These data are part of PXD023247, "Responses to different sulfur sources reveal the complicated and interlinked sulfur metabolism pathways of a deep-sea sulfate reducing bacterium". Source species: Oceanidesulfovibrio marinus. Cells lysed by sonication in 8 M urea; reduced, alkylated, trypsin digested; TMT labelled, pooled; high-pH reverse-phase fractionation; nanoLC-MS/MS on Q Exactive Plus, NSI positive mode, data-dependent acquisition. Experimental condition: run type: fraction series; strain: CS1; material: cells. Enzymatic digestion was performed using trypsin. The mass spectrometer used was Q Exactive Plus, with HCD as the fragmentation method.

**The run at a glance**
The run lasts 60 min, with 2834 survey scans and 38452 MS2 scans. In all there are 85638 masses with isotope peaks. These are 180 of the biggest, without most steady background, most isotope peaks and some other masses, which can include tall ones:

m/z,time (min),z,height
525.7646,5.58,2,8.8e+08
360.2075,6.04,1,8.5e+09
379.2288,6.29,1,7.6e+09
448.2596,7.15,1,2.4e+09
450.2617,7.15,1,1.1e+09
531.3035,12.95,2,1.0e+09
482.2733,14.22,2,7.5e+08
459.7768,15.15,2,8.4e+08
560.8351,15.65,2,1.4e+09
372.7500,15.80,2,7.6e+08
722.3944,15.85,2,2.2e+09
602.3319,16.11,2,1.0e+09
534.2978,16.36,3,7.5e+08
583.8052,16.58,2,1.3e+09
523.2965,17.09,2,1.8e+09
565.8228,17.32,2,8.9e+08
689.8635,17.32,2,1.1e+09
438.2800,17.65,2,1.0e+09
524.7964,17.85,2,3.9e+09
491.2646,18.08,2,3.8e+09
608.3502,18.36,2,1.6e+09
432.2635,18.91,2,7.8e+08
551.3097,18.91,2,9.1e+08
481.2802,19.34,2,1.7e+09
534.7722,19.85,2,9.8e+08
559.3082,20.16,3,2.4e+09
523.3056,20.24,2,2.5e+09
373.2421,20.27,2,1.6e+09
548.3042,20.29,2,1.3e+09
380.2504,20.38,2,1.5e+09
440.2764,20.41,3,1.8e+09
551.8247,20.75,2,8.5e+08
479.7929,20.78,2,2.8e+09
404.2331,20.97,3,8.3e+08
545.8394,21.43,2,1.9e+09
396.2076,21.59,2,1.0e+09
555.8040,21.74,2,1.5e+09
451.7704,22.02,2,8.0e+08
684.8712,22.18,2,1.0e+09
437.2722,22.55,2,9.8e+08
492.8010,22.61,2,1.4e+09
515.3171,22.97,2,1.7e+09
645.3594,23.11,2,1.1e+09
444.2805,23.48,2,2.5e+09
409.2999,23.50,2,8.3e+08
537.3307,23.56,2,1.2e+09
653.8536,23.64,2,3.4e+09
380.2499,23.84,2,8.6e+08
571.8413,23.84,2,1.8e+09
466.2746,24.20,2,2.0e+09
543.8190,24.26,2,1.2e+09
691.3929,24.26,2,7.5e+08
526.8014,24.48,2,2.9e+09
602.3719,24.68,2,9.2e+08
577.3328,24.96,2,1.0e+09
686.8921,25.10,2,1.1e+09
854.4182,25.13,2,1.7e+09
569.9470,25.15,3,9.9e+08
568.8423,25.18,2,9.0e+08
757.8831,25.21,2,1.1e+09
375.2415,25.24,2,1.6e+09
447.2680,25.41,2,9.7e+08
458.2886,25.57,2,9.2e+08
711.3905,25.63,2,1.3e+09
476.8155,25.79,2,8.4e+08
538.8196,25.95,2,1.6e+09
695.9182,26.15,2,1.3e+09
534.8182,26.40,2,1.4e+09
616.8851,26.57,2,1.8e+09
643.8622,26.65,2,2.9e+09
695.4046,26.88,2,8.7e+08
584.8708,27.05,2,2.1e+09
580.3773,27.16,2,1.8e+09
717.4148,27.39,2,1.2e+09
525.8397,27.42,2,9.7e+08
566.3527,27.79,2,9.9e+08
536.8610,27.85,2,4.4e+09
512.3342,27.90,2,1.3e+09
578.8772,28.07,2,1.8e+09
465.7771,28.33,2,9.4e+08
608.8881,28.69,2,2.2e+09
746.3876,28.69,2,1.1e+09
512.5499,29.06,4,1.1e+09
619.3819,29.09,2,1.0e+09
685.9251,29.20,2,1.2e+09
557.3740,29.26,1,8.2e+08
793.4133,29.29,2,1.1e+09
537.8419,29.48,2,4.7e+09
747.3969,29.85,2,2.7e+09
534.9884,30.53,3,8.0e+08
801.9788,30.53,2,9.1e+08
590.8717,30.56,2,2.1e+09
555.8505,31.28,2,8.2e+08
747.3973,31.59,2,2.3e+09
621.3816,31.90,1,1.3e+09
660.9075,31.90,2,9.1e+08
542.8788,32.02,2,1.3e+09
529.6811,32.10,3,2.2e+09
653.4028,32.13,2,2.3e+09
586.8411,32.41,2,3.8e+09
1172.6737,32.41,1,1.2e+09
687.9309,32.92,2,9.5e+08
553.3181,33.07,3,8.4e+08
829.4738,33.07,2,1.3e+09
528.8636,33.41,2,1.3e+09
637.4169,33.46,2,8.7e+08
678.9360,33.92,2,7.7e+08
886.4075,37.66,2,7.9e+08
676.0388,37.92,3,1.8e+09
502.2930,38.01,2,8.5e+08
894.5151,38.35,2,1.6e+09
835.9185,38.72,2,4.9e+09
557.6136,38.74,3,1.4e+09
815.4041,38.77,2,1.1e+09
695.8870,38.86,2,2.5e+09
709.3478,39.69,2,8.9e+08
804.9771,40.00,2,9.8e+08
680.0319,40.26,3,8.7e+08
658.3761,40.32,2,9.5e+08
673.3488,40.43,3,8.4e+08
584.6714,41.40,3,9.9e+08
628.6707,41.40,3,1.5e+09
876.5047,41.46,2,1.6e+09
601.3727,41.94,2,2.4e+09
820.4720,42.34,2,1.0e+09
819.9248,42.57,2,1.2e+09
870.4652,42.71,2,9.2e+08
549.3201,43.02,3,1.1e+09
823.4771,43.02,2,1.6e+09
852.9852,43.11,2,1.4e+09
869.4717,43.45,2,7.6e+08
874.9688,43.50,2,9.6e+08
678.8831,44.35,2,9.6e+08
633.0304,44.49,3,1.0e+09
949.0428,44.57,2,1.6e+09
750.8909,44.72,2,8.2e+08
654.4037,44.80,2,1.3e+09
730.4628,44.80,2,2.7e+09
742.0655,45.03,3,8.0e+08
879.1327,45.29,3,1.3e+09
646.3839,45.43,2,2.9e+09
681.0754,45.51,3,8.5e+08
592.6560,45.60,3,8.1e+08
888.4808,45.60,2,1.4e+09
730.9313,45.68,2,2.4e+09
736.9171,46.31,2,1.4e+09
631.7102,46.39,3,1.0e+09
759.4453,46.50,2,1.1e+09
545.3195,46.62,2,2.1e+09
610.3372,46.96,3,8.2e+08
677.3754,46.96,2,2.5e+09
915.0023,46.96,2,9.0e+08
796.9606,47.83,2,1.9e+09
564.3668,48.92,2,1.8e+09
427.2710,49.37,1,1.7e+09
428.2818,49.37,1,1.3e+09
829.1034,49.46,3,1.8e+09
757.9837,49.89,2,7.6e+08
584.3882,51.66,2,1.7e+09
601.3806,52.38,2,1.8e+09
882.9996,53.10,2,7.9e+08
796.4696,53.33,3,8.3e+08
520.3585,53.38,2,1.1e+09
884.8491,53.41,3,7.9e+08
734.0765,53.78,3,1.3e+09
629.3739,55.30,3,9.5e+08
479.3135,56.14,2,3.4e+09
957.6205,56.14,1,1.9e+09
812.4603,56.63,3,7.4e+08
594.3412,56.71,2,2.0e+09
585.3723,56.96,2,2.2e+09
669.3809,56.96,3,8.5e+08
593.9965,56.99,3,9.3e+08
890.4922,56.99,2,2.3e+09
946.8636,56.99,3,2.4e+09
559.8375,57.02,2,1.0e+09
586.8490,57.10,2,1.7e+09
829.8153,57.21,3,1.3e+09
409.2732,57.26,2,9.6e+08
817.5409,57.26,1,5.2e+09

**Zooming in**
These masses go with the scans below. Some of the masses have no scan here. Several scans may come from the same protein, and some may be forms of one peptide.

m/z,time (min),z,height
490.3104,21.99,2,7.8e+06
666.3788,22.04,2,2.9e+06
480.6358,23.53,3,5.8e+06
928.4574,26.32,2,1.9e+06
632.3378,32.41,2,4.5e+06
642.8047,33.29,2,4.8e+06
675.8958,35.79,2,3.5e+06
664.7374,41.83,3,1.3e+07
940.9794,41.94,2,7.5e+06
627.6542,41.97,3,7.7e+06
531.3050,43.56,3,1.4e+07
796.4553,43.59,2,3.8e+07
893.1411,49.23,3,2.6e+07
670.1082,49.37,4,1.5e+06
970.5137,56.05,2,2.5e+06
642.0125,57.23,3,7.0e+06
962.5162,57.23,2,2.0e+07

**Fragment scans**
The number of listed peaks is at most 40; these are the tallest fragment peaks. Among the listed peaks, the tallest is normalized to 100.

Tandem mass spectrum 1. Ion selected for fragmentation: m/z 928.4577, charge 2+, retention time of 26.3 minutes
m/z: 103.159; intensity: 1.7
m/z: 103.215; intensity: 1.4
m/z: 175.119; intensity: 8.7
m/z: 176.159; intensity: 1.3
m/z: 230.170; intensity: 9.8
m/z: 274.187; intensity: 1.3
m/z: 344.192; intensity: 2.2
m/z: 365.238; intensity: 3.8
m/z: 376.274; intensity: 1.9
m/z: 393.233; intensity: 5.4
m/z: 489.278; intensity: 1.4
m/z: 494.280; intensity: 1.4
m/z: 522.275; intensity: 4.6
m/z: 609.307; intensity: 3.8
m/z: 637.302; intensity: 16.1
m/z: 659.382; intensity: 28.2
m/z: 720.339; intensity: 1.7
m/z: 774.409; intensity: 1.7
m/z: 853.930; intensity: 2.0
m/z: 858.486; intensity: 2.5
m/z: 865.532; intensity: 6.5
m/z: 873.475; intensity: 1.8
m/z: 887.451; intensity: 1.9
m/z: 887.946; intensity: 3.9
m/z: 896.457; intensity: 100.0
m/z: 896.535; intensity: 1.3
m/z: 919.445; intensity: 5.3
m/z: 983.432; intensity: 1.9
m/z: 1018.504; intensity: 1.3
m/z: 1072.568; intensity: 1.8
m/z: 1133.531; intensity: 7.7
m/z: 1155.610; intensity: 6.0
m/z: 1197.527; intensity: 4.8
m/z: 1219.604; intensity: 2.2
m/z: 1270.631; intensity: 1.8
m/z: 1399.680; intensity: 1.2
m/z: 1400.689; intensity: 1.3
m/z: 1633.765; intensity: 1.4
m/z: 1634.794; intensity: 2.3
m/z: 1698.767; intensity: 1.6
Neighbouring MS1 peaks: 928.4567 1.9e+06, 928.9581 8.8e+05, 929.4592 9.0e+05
Ions assigned: y1 at 175.12; tag ion at 230.17; y2 at 274.19; y3-NH3 at 344.19; a1 at 365.24; b1 at 393.23; y4 at 489.28; a2 at 494.28; b2 at 522.28; a3 at 609.31; b3 at 637.30; y6 at 659.38; b4-CH4SO at 720.34; y7 at 774.41; y8 at 873.48; parent-CH4SO^2 at 896.46; parent-H2O^2 at 919.45; b6 at 983.43; b7-CH4SO at 1018.50; y10 at 1072.57; b8-CH4SO at 1133.53; y11-CH4SO at 1155.61; b8 at 1197.53; y11 at 1219.60; y12-CH4SO at 1270.63; y13-CH4SO at 1399.68; y13-CH4SO isotope at 1400.69
Possible sequences: {"[TMT6plex]-YEDM[Oxidation]AQVDGLQSVR": 0.99}
Source protein: PNPLA domain-containing protein (E8L03_05415, A0ABX6NDT2)

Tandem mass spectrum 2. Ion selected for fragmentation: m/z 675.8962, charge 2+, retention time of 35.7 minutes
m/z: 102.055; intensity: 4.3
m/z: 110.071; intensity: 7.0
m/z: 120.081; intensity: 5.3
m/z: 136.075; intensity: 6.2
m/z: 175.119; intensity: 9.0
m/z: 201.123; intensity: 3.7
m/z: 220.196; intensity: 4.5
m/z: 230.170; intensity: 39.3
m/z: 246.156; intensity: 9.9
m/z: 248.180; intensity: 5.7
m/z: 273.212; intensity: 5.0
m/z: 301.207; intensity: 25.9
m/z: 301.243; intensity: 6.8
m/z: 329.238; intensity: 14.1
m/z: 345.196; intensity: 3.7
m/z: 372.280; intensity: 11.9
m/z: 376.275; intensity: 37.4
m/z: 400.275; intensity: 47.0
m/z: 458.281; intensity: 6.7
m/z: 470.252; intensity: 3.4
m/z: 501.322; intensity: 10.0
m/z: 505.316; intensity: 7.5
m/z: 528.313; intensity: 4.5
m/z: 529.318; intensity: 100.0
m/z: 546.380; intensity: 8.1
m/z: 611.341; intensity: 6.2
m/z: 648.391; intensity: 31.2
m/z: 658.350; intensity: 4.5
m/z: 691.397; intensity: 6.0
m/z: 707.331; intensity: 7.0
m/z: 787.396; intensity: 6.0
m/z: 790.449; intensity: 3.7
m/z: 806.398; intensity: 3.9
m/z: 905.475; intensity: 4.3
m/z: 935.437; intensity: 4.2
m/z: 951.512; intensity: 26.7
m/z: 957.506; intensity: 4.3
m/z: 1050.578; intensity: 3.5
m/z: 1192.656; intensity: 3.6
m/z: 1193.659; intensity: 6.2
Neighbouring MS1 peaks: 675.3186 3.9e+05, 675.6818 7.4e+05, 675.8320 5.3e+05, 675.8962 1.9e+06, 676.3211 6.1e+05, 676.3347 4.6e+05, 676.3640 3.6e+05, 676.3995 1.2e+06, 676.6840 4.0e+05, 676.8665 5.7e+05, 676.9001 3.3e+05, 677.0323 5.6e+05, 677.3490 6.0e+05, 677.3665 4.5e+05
Ions assigned: immonium E at 102.06; immonium Y at 136.08; tag ion at 230.17; a1 at 273.21; b1 at 301.21; a2 at 372.28; y1 at 376.28; b2 at 400.28; y2 at 505.32; y3 at 691.40; y5 at 951.51; b6-H2O at 957.51; y6 at 1050.58
Possible sequences: {"[TMT6plex]-AVPYWEK[TMT6plex]": 0.99}
Source protein: 2,3-bisphosphoglycerate-dependent phosphoglycerate mutase (gpmA, A0A6P1Z9N9)

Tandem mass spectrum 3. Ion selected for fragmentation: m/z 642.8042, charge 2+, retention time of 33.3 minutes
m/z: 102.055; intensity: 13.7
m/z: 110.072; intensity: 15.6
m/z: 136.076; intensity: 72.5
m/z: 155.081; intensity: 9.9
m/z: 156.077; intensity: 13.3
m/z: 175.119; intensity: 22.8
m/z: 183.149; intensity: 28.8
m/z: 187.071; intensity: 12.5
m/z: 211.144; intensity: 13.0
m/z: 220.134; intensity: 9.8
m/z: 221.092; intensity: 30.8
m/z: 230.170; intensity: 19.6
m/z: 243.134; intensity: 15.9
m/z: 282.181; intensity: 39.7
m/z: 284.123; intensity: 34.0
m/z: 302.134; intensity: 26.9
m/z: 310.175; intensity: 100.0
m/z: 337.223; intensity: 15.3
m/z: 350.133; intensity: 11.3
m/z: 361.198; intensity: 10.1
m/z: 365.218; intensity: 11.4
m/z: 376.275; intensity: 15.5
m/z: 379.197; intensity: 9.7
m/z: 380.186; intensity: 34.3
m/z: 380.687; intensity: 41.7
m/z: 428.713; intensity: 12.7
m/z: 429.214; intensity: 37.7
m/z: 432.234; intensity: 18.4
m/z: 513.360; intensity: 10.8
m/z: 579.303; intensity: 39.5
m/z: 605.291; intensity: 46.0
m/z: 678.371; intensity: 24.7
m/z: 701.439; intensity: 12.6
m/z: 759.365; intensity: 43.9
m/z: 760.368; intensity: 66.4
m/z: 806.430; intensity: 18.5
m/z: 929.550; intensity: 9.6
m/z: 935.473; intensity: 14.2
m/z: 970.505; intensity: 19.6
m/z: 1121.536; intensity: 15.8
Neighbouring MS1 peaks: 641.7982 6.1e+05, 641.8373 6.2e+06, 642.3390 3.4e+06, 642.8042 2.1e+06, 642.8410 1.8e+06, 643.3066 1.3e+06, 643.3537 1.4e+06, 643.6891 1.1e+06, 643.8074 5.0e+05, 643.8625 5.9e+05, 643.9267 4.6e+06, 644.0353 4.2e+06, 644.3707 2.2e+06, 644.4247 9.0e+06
Ions assigned: immonium E at 102.06; immonium Y at 136.08; y1 at 175.12; b2 at 221.09; b3 at 350.13; y2 at 361.20; y3 at 432.23; y4 at 579.30; y5 at 678.37; y6 at 806.43; y7 at 935.47; y9 at 1121.54
Possible sequences: {"YGEEQVFAWR": 0.99}
Source protein: 2,3-bisphosphoglycerate-dependent phosphoglycerate mutase (gpmA, A0A6P1Z9N9)

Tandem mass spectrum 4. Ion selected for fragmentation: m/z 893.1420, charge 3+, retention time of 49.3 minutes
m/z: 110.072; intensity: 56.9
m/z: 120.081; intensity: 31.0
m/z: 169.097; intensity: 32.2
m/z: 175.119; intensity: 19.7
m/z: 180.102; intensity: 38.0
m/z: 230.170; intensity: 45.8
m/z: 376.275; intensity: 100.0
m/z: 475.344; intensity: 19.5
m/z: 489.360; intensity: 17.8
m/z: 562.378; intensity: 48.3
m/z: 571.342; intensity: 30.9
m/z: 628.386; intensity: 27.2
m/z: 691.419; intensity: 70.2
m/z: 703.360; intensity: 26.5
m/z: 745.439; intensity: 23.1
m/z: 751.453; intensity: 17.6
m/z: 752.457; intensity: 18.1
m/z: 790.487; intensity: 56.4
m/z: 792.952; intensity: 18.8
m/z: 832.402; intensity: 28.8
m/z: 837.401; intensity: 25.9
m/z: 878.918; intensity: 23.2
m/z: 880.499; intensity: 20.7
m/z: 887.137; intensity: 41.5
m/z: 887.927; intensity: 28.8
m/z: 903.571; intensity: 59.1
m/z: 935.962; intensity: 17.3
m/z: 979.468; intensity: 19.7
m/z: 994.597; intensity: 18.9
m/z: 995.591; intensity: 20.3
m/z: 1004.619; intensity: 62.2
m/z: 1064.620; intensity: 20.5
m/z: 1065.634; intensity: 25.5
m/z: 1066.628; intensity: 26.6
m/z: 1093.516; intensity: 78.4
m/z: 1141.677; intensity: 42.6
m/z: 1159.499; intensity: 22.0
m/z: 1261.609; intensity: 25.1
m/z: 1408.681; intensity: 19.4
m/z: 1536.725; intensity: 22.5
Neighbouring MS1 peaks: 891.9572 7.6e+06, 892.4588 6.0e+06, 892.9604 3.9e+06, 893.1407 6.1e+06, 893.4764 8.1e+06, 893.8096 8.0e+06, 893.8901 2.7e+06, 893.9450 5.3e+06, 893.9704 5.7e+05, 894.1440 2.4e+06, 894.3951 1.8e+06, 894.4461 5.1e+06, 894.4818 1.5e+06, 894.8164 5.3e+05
Ions assigned: immonium H at 110.07; immonium F at 120.08; int(PA) at 169.10; tag ion at 230.17; y1 at 376.28; y2 at 475.34; y3 at 562.38; y8^2 at 571.34; y4 at 691.42; b4 at 703.36; y5 at 790.49; y12^2 at 792.95; b5 at 832.40; b12^2 at 837.40; b13-H2O^2 at 878.92; parent-H2O^3 at 887.14; b13^2 at 887.93; y6 at 903.57; b6 at 979.47; y7 at 1004.62; b7 at 1093.52; y8 at 1141.68; b9 at 1261.61; b10 at 1408.68; b11 at 1536.73
Possible sequences: {"[TMT6plex]-TWADEFNPAFQHTLVESVK[TMT6plex]": 0.99}
Source protein: PNPLA domain-containing protein (E8L03_05415, A0ABX6NDT2)

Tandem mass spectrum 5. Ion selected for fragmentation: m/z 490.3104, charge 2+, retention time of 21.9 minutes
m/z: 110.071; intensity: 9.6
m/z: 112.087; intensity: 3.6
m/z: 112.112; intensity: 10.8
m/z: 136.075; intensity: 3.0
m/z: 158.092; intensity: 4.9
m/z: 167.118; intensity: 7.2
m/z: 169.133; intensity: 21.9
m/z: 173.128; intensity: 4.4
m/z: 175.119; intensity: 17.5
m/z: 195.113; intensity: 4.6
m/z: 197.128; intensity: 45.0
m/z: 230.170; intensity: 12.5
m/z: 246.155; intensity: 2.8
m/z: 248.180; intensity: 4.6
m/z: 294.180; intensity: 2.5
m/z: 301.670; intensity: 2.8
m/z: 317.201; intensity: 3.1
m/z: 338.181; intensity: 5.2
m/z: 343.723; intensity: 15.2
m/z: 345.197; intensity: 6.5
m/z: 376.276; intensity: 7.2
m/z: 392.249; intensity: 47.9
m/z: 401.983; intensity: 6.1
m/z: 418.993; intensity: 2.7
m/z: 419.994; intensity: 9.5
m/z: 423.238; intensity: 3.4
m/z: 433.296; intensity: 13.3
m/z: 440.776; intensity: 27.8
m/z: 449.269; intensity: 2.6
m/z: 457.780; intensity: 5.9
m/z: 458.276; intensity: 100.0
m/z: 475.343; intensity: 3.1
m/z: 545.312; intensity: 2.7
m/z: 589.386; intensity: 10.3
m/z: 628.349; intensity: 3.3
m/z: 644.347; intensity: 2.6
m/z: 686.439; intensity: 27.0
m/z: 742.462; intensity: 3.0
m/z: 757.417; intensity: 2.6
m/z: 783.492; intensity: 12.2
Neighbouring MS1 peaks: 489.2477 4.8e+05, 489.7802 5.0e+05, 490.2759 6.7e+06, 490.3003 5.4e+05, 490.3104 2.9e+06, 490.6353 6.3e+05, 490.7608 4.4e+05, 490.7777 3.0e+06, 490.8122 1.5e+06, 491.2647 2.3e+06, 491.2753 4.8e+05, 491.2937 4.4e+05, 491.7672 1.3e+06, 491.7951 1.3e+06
Ions assigned: no assignments
Possible sequences: not identified

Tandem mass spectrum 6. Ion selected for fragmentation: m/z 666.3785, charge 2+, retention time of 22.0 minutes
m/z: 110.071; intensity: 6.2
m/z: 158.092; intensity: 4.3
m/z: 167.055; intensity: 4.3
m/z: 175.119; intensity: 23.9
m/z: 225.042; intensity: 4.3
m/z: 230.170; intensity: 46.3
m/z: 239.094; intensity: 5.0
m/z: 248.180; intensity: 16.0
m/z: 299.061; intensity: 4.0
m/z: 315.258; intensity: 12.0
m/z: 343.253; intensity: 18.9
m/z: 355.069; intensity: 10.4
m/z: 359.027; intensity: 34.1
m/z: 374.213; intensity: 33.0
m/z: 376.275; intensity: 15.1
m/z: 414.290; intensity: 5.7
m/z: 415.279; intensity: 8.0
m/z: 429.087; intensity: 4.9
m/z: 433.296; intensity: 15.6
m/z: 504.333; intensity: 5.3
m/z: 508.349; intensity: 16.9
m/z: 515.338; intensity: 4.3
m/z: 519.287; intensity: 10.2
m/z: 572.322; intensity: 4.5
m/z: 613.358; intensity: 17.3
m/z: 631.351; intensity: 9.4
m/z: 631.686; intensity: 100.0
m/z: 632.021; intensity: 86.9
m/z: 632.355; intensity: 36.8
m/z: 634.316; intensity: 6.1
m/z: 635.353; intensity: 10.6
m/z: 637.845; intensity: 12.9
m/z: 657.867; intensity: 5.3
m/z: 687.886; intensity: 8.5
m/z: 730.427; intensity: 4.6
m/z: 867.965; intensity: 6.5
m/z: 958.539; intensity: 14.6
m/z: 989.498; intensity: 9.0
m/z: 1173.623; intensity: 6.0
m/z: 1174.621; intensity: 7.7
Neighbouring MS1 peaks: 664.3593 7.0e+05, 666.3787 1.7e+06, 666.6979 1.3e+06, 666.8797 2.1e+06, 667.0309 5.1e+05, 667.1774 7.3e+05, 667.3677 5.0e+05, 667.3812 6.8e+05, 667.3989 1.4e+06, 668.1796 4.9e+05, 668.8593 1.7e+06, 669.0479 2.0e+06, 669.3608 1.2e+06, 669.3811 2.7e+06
Ions assigned: y1-NH3 at 158.09; y1 at 175.12; tag ion at 230.17; a1 at 315.26; b1 at 343.25; y3 at 374.21; b2 at 414.29; b3 at 515.34; parent-NH3^2 at 657.87; b5 at 730.43; b7 at 958.54; y9 at 989.50
Possible sequences: {"[TMT6plex]-IATTNLDAQR": 0.99}
Source protein: PNPLA domain-containing protein (E8L03_05415, A0ABX6NDT2)

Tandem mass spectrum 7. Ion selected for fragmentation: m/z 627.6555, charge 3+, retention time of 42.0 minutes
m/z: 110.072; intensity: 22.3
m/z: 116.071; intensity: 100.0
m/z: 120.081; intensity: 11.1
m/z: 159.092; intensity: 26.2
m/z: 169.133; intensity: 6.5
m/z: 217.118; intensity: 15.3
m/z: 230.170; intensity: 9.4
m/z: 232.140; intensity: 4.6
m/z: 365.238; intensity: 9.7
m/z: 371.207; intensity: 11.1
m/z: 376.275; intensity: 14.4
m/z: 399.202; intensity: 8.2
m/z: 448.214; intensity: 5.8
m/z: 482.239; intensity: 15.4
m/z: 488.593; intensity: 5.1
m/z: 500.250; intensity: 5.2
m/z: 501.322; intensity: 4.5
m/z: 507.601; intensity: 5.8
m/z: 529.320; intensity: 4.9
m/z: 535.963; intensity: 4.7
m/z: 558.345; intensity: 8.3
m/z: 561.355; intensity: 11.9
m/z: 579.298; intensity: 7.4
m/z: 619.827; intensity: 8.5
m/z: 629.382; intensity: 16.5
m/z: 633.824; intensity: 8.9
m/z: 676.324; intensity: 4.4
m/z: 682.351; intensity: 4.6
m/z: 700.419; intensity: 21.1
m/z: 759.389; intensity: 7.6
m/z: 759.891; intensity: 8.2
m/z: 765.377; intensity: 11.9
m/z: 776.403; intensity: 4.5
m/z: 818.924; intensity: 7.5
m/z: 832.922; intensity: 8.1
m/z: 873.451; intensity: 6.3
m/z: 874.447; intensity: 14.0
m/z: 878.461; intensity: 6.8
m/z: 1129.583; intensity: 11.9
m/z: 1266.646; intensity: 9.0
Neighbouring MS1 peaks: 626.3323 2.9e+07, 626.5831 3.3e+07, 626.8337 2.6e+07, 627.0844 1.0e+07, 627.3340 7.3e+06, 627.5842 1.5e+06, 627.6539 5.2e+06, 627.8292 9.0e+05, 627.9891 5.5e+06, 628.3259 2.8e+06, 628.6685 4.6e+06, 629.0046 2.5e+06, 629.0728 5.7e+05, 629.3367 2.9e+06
Ions assigned: immonium H at 110.07; y1 at 116.07; immonium F at 120.08; immonium W at 159.09; y2 at 217.12; tag ion at 230.17; int(PPGF) at 399.20; y5-H2O at 500.25; b3 at 501.32; b4 at 558.35; b5 at 629.38; b10^2 at 633.82; b11^2 at 682.35; b6 at 700.42; b13^2 at 759.39; b13^2 isotope at 759.89; b14^2 at 832.92; b15-H2O^2 at 874.45; b9 at 1129.58; b10 at 1266.65
Possible sequences: {"[TMT6plex]-SLAGAAWQDHPPGFTP": 0.99}
Source protein: PNPLA domain-containing protein (E8L03_05415, A0ABX6NDT2)

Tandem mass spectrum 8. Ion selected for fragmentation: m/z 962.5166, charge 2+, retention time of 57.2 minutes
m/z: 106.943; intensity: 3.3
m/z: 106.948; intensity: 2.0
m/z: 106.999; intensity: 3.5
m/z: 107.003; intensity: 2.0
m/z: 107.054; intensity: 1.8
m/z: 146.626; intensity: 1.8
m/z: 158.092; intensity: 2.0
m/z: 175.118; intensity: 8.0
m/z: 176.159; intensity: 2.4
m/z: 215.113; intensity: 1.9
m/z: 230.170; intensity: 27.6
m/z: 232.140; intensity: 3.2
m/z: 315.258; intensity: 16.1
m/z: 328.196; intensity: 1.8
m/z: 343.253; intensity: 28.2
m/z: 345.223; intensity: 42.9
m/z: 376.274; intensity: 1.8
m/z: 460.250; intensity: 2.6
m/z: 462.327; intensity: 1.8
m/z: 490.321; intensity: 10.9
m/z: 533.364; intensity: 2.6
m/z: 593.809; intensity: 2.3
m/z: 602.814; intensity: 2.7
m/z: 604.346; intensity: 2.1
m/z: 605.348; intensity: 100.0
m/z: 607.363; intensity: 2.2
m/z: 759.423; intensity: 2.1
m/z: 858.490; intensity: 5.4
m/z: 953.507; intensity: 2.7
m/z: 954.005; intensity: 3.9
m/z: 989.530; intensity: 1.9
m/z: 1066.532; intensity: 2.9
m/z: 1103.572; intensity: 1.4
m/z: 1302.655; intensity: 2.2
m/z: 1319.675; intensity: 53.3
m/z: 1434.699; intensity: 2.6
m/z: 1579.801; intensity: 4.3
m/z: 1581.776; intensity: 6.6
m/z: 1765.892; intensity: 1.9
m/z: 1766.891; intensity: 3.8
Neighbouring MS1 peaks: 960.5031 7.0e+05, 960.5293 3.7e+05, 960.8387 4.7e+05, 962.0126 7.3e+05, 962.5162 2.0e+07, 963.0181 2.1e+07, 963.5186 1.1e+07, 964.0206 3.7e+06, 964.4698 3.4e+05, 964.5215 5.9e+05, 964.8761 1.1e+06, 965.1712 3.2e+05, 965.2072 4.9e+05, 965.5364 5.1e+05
Ions assigned: y1-NH3 at 158.09; y1 at 175.12; y2-NH3 at 215.11; tag ion at 230.17; y2 at 232.14; a1 at 315.26; y3-NH3 at 328.20; b1 at 343.25; y3 at 345.22; y4 at 460.25; a2 at 462.33; b2 at 490.32; y11-H2O^2 at 602.81; b3 at 605.35; b5 at 759.42; b6 at 858.49; parent-H2O^2 at 953.51; parent-NH3^2 at 954.01; b7 at 989.53; y9 at 1066.53; b8 at 1103.57; y12-NH3 at 1302.66; y12 at 1319.68; y13 at 1434.70; b12 at 1579.80; y14 at 1581.78
Possible sequences: {"[TMT6plex]-IFDPGVMNTLFDLGR": 0.99}
Source protein: PNPLA domain-containing protein (E8L03_05415, A0ABX6NDT2)

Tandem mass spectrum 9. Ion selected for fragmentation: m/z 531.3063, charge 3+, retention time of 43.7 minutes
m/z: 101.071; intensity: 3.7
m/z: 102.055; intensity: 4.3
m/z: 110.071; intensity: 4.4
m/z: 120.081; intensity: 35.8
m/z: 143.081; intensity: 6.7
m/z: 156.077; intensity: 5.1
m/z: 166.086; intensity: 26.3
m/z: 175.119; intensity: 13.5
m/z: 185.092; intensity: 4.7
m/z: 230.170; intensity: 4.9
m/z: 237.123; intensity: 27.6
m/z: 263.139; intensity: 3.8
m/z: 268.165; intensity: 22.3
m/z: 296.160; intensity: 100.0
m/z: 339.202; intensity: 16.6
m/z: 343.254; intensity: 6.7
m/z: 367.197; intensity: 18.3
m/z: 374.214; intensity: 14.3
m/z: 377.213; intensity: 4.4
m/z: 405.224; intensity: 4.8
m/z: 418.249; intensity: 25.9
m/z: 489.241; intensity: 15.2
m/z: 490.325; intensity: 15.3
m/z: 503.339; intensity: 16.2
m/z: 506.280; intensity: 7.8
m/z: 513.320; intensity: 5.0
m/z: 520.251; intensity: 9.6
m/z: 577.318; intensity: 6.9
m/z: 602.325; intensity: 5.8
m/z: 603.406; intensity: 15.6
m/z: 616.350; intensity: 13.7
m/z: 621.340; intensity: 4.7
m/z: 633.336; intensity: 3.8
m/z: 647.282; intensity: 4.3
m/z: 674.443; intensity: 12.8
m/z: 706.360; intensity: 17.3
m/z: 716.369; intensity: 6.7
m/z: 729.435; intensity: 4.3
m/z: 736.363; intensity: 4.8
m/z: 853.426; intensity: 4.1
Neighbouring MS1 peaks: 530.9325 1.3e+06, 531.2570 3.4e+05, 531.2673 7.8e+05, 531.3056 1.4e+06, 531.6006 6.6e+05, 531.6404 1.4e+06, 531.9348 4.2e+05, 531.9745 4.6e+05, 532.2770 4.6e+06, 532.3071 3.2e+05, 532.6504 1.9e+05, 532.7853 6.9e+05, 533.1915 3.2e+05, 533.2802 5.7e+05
Against scan 6, the neutral mass is about 260.15 Da heavier. The peaks in common include that scan's b1, y1 and y3. Moved by the same mass: scan 6's b2 to 674.44 (b4 here).
Ions assigned: immonium Q at 101.07; immonium F at 120.08; y1 at 175.12; tag ion at 230.17; b1 at 343.25; y3 at 374.21; y4 at 489.24; b2 at 490.33; y5 at 602.33; b3 at 603.41; b4 at 674.44; y6 at 716.37
Possible sequences: {"[TMT6plex]-LFIATTNLDAQR": 0.99}
Source protein: PNPLA domain-containing protein (E8L03_05415, A0ABX6NDT2)

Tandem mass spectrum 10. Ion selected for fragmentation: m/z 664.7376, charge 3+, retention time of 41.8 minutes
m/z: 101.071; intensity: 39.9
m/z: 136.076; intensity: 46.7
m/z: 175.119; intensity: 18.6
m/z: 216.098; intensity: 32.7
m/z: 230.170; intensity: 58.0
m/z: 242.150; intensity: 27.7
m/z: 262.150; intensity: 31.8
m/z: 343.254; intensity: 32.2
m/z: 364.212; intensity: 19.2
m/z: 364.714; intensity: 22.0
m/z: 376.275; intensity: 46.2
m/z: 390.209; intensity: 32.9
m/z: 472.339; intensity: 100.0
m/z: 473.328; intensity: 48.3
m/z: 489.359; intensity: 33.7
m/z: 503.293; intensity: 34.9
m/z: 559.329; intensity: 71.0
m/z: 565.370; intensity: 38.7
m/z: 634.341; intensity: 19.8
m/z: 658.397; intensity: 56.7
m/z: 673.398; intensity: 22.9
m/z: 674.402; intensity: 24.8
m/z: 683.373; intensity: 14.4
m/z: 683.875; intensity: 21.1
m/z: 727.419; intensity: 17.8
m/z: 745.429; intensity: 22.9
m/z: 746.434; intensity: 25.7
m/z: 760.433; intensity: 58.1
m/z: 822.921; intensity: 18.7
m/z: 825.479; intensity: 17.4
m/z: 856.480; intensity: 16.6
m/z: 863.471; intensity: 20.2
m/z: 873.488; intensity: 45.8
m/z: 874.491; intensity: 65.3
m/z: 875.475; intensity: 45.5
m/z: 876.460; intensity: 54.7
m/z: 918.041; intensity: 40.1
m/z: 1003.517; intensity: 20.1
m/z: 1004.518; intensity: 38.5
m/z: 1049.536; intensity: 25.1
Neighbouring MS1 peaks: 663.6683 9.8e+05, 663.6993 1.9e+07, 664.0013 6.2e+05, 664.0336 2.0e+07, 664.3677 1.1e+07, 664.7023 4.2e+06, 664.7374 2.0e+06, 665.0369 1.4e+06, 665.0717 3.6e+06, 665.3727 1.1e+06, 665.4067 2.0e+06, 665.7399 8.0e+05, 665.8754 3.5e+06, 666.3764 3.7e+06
Ions assigned: immonium Y at 136.08; tag ion at 230.17; b1 at 343.25; y1 at 376.28; y4^2 at 472.34; y2 at 473.33; y6^2 at 565.37; y10^2 at 825.48; b5 at 863.47; b7 at 1049.54
Possible sequences: {"[TMT6plex]-IYELDADLK[TMT6plex]PK[TMT6plex]": 0.99}
Source protein: 2,3-bisphosphoglycerate-dependent phosphoglycerate mutase (gpmA, A0A6P1Z9N9)
Likely co-fragmented peptide: [TMT6plex]-LSEVSQLQDSGLLQSR [z=3] - y1 at 175.12; y2 at 262.15; y3 at 390.21; y4 at 503.29; b3 at 559.33; b4 at 658.40; y6 at 673.40; b5 at 745.43; y7 at 760.43; b6 at 873.49; y9 at 1003.52

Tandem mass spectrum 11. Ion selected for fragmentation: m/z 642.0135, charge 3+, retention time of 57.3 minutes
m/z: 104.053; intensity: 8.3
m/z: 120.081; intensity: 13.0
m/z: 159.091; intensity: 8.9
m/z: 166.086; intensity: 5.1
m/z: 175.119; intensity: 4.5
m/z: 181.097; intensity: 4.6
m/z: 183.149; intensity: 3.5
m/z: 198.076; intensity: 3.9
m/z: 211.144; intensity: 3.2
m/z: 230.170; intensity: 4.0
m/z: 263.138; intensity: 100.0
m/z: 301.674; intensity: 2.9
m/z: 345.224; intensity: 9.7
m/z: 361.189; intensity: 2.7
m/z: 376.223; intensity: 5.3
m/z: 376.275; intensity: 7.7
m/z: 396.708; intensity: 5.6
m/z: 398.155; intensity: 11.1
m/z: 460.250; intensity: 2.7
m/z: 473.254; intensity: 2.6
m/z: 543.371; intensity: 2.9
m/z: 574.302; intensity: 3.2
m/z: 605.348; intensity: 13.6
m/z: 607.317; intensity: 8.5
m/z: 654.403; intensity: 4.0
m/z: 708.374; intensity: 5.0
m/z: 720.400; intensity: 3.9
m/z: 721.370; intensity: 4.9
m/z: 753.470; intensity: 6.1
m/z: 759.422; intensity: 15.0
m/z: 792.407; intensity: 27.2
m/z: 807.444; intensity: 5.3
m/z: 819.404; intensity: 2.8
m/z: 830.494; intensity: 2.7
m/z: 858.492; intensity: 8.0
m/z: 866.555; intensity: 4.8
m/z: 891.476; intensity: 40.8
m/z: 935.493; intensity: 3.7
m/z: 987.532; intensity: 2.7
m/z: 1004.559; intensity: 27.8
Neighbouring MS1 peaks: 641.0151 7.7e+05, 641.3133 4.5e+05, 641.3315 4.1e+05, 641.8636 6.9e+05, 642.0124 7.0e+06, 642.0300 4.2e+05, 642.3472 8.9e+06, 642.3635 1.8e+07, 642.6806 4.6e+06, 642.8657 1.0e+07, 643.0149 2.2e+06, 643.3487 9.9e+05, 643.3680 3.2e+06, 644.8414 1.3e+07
Same neutral mass as scan 8, at another charge and at about the same time. Shared peaks include scan 8's b3, b5, b6, y1, y3 and y4.
Ions assigned: immonium M at 104.05; immonium F at 120.08; y1 at 175.12; tag ion at 230.17; y3 at 345.22; y4 at 460.25; y10-H2O^2 at 574.30; b3 at 605.35; y5 at 607.32; y6 at 720.40; b5 at 759.42; a6 at 830.49; b6 at 858.49; y8 at 935.49
Possible sequences: {"[TMT6plex]-IFDPGVMNTLFDLGR": 0.99}
Source protein: PNPLA domain-containing protein (E8L03_05415, A0ABX6NDT2)

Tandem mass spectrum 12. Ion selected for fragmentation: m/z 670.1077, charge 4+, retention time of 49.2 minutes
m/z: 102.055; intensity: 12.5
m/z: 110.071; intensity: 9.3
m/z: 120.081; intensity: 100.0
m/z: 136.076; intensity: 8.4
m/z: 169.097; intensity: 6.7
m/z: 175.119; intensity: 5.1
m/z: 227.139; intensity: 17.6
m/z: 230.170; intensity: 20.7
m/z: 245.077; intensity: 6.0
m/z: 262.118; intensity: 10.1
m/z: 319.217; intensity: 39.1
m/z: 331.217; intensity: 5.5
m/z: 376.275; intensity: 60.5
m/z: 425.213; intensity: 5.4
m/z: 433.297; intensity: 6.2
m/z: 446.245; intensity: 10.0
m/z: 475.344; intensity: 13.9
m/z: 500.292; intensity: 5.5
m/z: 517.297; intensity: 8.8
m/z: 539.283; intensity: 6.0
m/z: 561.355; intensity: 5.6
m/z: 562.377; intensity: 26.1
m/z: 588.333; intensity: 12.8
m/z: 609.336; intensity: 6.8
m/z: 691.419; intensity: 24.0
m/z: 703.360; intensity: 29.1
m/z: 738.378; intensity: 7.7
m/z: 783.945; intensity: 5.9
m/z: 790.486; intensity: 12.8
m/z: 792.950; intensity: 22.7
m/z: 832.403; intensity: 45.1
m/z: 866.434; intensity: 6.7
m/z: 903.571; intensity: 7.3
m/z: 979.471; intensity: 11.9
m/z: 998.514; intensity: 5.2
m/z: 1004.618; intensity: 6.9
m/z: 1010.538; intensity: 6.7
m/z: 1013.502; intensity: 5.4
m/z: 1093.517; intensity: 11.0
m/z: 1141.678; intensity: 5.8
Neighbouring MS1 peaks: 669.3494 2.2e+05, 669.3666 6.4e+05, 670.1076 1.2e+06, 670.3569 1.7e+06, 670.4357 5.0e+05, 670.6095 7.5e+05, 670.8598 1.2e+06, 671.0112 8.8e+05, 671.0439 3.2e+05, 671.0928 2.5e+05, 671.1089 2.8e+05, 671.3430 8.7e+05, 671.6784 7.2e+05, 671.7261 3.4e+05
Same neutral mass as scan 4, at another charge and at about the same time. The peaks in common include that scan's y2, y3, y4, y5, y6, y7, y8 and y12^2.
Ions assigned: immonium E at 102.06; immonium H at 110.07; immonium F at 120.08; int(PA) at 169.10; tag ion at 230.17; int(DE) at 245.08; int(FN) at 262.12; b1 at 331.22; y1 at 376.28; y2 at 475.34; b2 at 517.30; y3 at 562.38; b3 at 588.33; y4 at 691.42; b4 at 703.36; y12-H2O^2 at 783.95; y5 at 790.49; y12^2 at 792.95; b5 at 832.40; y6 at 903.57; b6 at 979.47; y7 at 1004.62; b7 at 1093.52; y8 at 1141.68
Possible sequences: {"[TMT6plex]-TWADEFNPAFQHTLVESVK[TMT6plex]": 0.99}
Source protein: PNPLA domain-containing protein (E8L03_05415, A0ABX6NDT2)

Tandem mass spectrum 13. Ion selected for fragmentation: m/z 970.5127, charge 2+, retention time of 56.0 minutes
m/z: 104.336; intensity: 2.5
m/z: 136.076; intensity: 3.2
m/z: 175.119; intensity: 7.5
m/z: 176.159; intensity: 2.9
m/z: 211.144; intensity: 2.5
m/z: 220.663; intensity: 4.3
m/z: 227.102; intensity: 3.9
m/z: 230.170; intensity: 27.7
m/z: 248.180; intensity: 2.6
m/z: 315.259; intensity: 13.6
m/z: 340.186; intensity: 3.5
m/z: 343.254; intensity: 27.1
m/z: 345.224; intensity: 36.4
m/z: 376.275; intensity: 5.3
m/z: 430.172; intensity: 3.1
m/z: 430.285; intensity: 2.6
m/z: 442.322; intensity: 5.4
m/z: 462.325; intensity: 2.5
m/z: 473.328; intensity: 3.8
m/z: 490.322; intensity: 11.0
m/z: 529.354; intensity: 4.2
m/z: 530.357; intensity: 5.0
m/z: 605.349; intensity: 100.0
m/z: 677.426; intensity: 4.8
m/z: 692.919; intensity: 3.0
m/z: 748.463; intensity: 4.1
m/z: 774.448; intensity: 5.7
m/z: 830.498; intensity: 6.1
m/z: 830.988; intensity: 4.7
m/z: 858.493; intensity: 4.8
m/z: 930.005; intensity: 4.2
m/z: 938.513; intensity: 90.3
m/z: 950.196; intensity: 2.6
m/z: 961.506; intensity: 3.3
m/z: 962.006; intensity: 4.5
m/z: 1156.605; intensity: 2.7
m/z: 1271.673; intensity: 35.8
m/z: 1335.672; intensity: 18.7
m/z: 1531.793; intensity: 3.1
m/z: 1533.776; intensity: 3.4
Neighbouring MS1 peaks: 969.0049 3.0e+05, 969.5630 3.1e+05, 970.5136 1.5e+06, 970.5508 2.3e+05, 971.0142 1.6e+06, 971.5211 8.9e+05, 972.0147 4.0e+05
Relative to scan 11, the neutral mass is about 15.99 Da heavier. Shared peaks include scan 11's b3, b6, y1 and y3.
Ions assigned: y1 at 175.12; tag ion at 230.17; a1 at 315.26; b1 at 343.25; y3 at 345.22; a2 at 462.33; b2 at 490.32; b3 at 605.35; a6 at 830.50; b6 at 858.49; parent-CH4SO^2 at 938.51; parent-H2O^2 at 961.51; parent-H2O^2 isotope at 962.01; y12-CH4SO at 1271.67; y12 at 1335.67; b12-CH4SO at 1531.79; y14-CH4SO at 1533.78
Possible sequences: {"[TMT6plex]-IFDPGVM[Oxidation]NTLFDLGR": 0.90}
Source protein: PNPLA domain-containing protein (E8L03_05415, A0ABX6NDT2)

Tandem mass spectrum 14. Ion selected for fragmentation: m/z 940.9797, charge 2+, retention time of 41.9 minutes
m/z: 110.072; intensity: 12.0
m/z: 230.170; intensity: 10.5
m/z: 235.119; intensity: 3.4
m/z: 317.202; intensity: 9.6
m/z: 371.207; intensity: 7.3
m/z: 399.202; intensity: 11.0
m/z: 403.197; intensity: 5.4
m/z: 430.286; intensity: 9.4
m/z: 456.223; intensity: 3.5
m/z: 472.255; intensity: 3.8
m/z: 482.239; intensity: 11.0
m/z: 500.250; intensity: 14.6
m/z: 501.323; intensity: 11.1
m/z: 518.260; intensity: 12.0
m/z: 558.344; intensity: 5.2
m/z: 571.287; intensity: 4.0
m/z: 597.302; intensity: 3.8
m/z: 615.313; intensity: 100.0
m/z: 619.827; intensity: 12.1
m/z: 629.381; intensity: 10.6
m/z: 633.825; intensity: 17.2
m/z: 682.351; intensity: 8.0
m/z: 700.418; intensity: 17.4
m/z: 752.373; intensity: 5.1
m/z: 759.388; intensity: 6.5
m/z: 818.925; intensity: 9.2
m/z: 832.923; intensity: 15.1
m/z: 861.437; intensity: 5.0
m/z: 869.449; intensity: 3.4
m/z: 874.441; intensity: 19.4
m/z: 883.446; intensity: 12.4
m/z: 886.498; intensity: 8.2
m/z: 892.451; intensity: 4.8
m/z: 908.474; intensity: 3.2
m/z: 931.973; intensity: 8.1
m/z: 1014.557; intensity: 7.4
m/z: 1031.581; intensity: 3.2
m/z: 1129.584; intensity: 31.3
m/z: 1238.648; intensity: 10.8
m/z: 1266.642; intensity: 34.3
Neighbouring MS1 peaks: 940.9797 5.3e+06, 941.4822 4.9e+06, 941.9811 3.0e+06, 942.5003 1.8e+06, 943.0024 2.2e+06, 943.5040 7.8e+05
Same neutral mass as scan 7, in a different charge state and at about the same time. Shared peaks include scan 7's b5, b6, b9, b10, b10^2, b11^2, b13^2 and b14^2.
Ions assigned: immonium H at 110.07; tag ion at 230.17; int(HP) at 235.12; b1 at 317.20; int(PPGF) at 399.20; y4-H2O at 403.20; b2 at 430.29; y5-H2O at 500.25; b3 at 501.32; y5 at 518.26; b4 at 558.34; y6-H2O at 597.30; y6 at 615.31; b5 at 629.38; b10^2 at 633.83; b11^2 at 682.35; b6 at 700.42; y7 at 752.37; b13^2 at 759.39; b14^2 at 832.92; b15-H2O^2 at 874.44; b15^2 at 883.45; b7 at 886.50; parent-H2O^2 at 931.97; b8 at 1014.56; b9 at 1129.58; a10 at 1238.65; b10 at 1266.64
Possible sequences: {"[TMT6plex]-SLAGAAWQDHPPGFTP": 0.99}
Source protein: PNPLA domain-containing protein (E8L03_05415, A0ABX6NDT2)

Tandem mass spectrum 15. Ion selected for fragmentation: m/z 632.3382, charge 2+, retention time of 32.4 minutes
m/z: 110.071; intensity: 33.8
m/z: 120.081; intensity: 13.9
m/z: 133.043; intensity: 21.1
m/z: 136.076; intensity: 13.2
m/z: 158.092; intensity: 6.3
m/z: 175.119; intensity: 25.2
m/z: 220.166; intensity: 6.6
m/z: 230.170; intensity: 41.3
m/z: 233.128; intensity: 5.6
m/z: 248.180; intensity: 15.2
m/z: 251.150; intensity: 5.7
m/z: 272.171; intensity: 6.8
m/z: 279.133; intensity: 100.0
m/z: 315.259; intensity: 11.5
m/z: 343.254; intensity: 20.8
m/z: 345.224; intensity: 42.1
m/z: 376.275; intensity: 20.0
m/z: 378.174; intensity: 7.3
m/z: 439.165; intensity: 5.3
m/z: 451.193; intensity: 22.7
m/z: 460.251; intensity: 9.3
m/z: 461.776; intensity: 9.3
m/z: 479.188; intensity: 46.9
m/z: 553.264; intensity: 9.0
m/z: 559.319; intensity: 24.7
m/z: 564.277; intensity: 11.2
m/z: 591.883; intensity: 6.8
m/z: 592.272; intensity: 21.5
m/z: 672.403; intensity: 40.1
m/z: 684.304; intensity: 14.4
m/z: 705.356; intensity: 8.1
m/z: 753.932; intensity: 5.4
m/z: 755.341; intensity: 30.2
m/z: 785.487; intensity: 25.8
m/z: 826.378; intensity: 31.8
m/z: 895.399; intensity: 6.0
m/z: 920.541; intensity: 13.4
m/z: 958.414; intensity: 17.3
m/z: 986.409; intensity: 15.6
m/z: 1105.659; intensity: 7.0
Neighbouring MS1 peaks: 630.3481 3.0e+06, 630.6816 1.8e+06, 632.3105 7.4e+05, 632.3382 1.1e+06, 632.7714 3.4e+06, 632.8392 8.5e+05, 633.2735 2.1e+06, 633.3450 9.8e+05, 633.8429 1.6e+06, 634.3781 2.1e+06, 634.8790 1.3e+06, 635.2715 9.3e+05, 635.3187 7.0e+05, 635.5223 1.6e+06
Ions assigned: no assignments
Possible sequences: not identified

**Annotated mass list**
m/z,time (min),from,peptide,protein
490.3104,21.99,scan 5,unassigned,-
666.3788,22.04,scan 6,[TMT6plex]-IATTNLDAQR,PNPLA domain-containing protein (A0ABX6NDT2)
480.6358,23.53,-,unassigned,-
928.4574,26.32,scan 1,[TMT6plex]-YEDM[Oxidation]AQVDGLQSVR,PNPLA domain-containing protein (A0ABX6NDT2)
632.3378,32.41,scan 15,unassigned,-
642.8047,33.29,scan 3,YGEEQVFAWR,gpmA
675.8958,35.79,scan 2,[TMT6plex]-AVPYWEK[TMT6plex],gpmA
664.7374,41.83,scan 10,[TMT6plex]-IYELDADLK[TMT6plex]PK[TMT6plex],gpmA
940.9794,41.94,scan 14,[TMT6plex]-SLAGAAWQDHPPGFTP,PNPLA domain-containing protein (A0ABX6NDT2)
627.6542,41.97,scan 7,[TMT6plex]-SLAGAAWQDHPPGFTP,PNPLA domain-containing protein (A0ABX6NDT2)
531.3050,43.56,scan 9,[TMT6plex]-LFIATTNLDAQR,PNPLA domain-containing protein (A0ABX6NDT2)
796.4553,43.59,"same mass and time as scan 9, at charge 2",[TMT6plex]-LFIATTNLDAQR,PNPLA domain-containing protein (A0ABX6NDT2)
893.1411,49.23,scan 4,[TMT6plex]-TWADEFNPAFQHTLVESVK[TMT6plex],PNPLA domain-containing protein (A0ABX6NDT2)
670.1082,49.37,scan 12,[TMT6plex]-TWADEFNPAFQHTLVESVK[TMT6plex],PNPLA domain-containing protein (A0ABX6NDT2)
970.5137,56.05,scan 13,[TMT6plex]-IFDPGVM[Oxidation]NTLFDLGR,PNPLA domain-containing protein (A0ABX6NDT2)
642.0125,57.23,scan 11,[TMT6plex]-IFDPGVMNTLFDLGR,PNPLA domain-containing protein (A0ABX6NDT2)
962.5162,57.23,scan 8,[TMT6plex]-IFDPGVMNTLFDLGR,PNPLA domain-containing protein (A0ABX6NDT2)

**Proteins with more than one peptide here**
- Scans 1, 4, 6, 7, 8, 9, 11, 12, 13 and 14: 6 peptides of PNPLA domain-containing protein (E8L03_05415, A0ABX6NDT2). These scans cover residues 40-72, 207-218, 373-387 and 390-405 of its 405 residues.
- Scans 2, 3 and 10: 3 peptides of 2,3-bisphosphoglycerate-dependent phosphoglycerate mutase (gpmA, A0A6P1Z9N9). These scans cover residues 105-114, 159-165 and 213-223 of its 247 residues.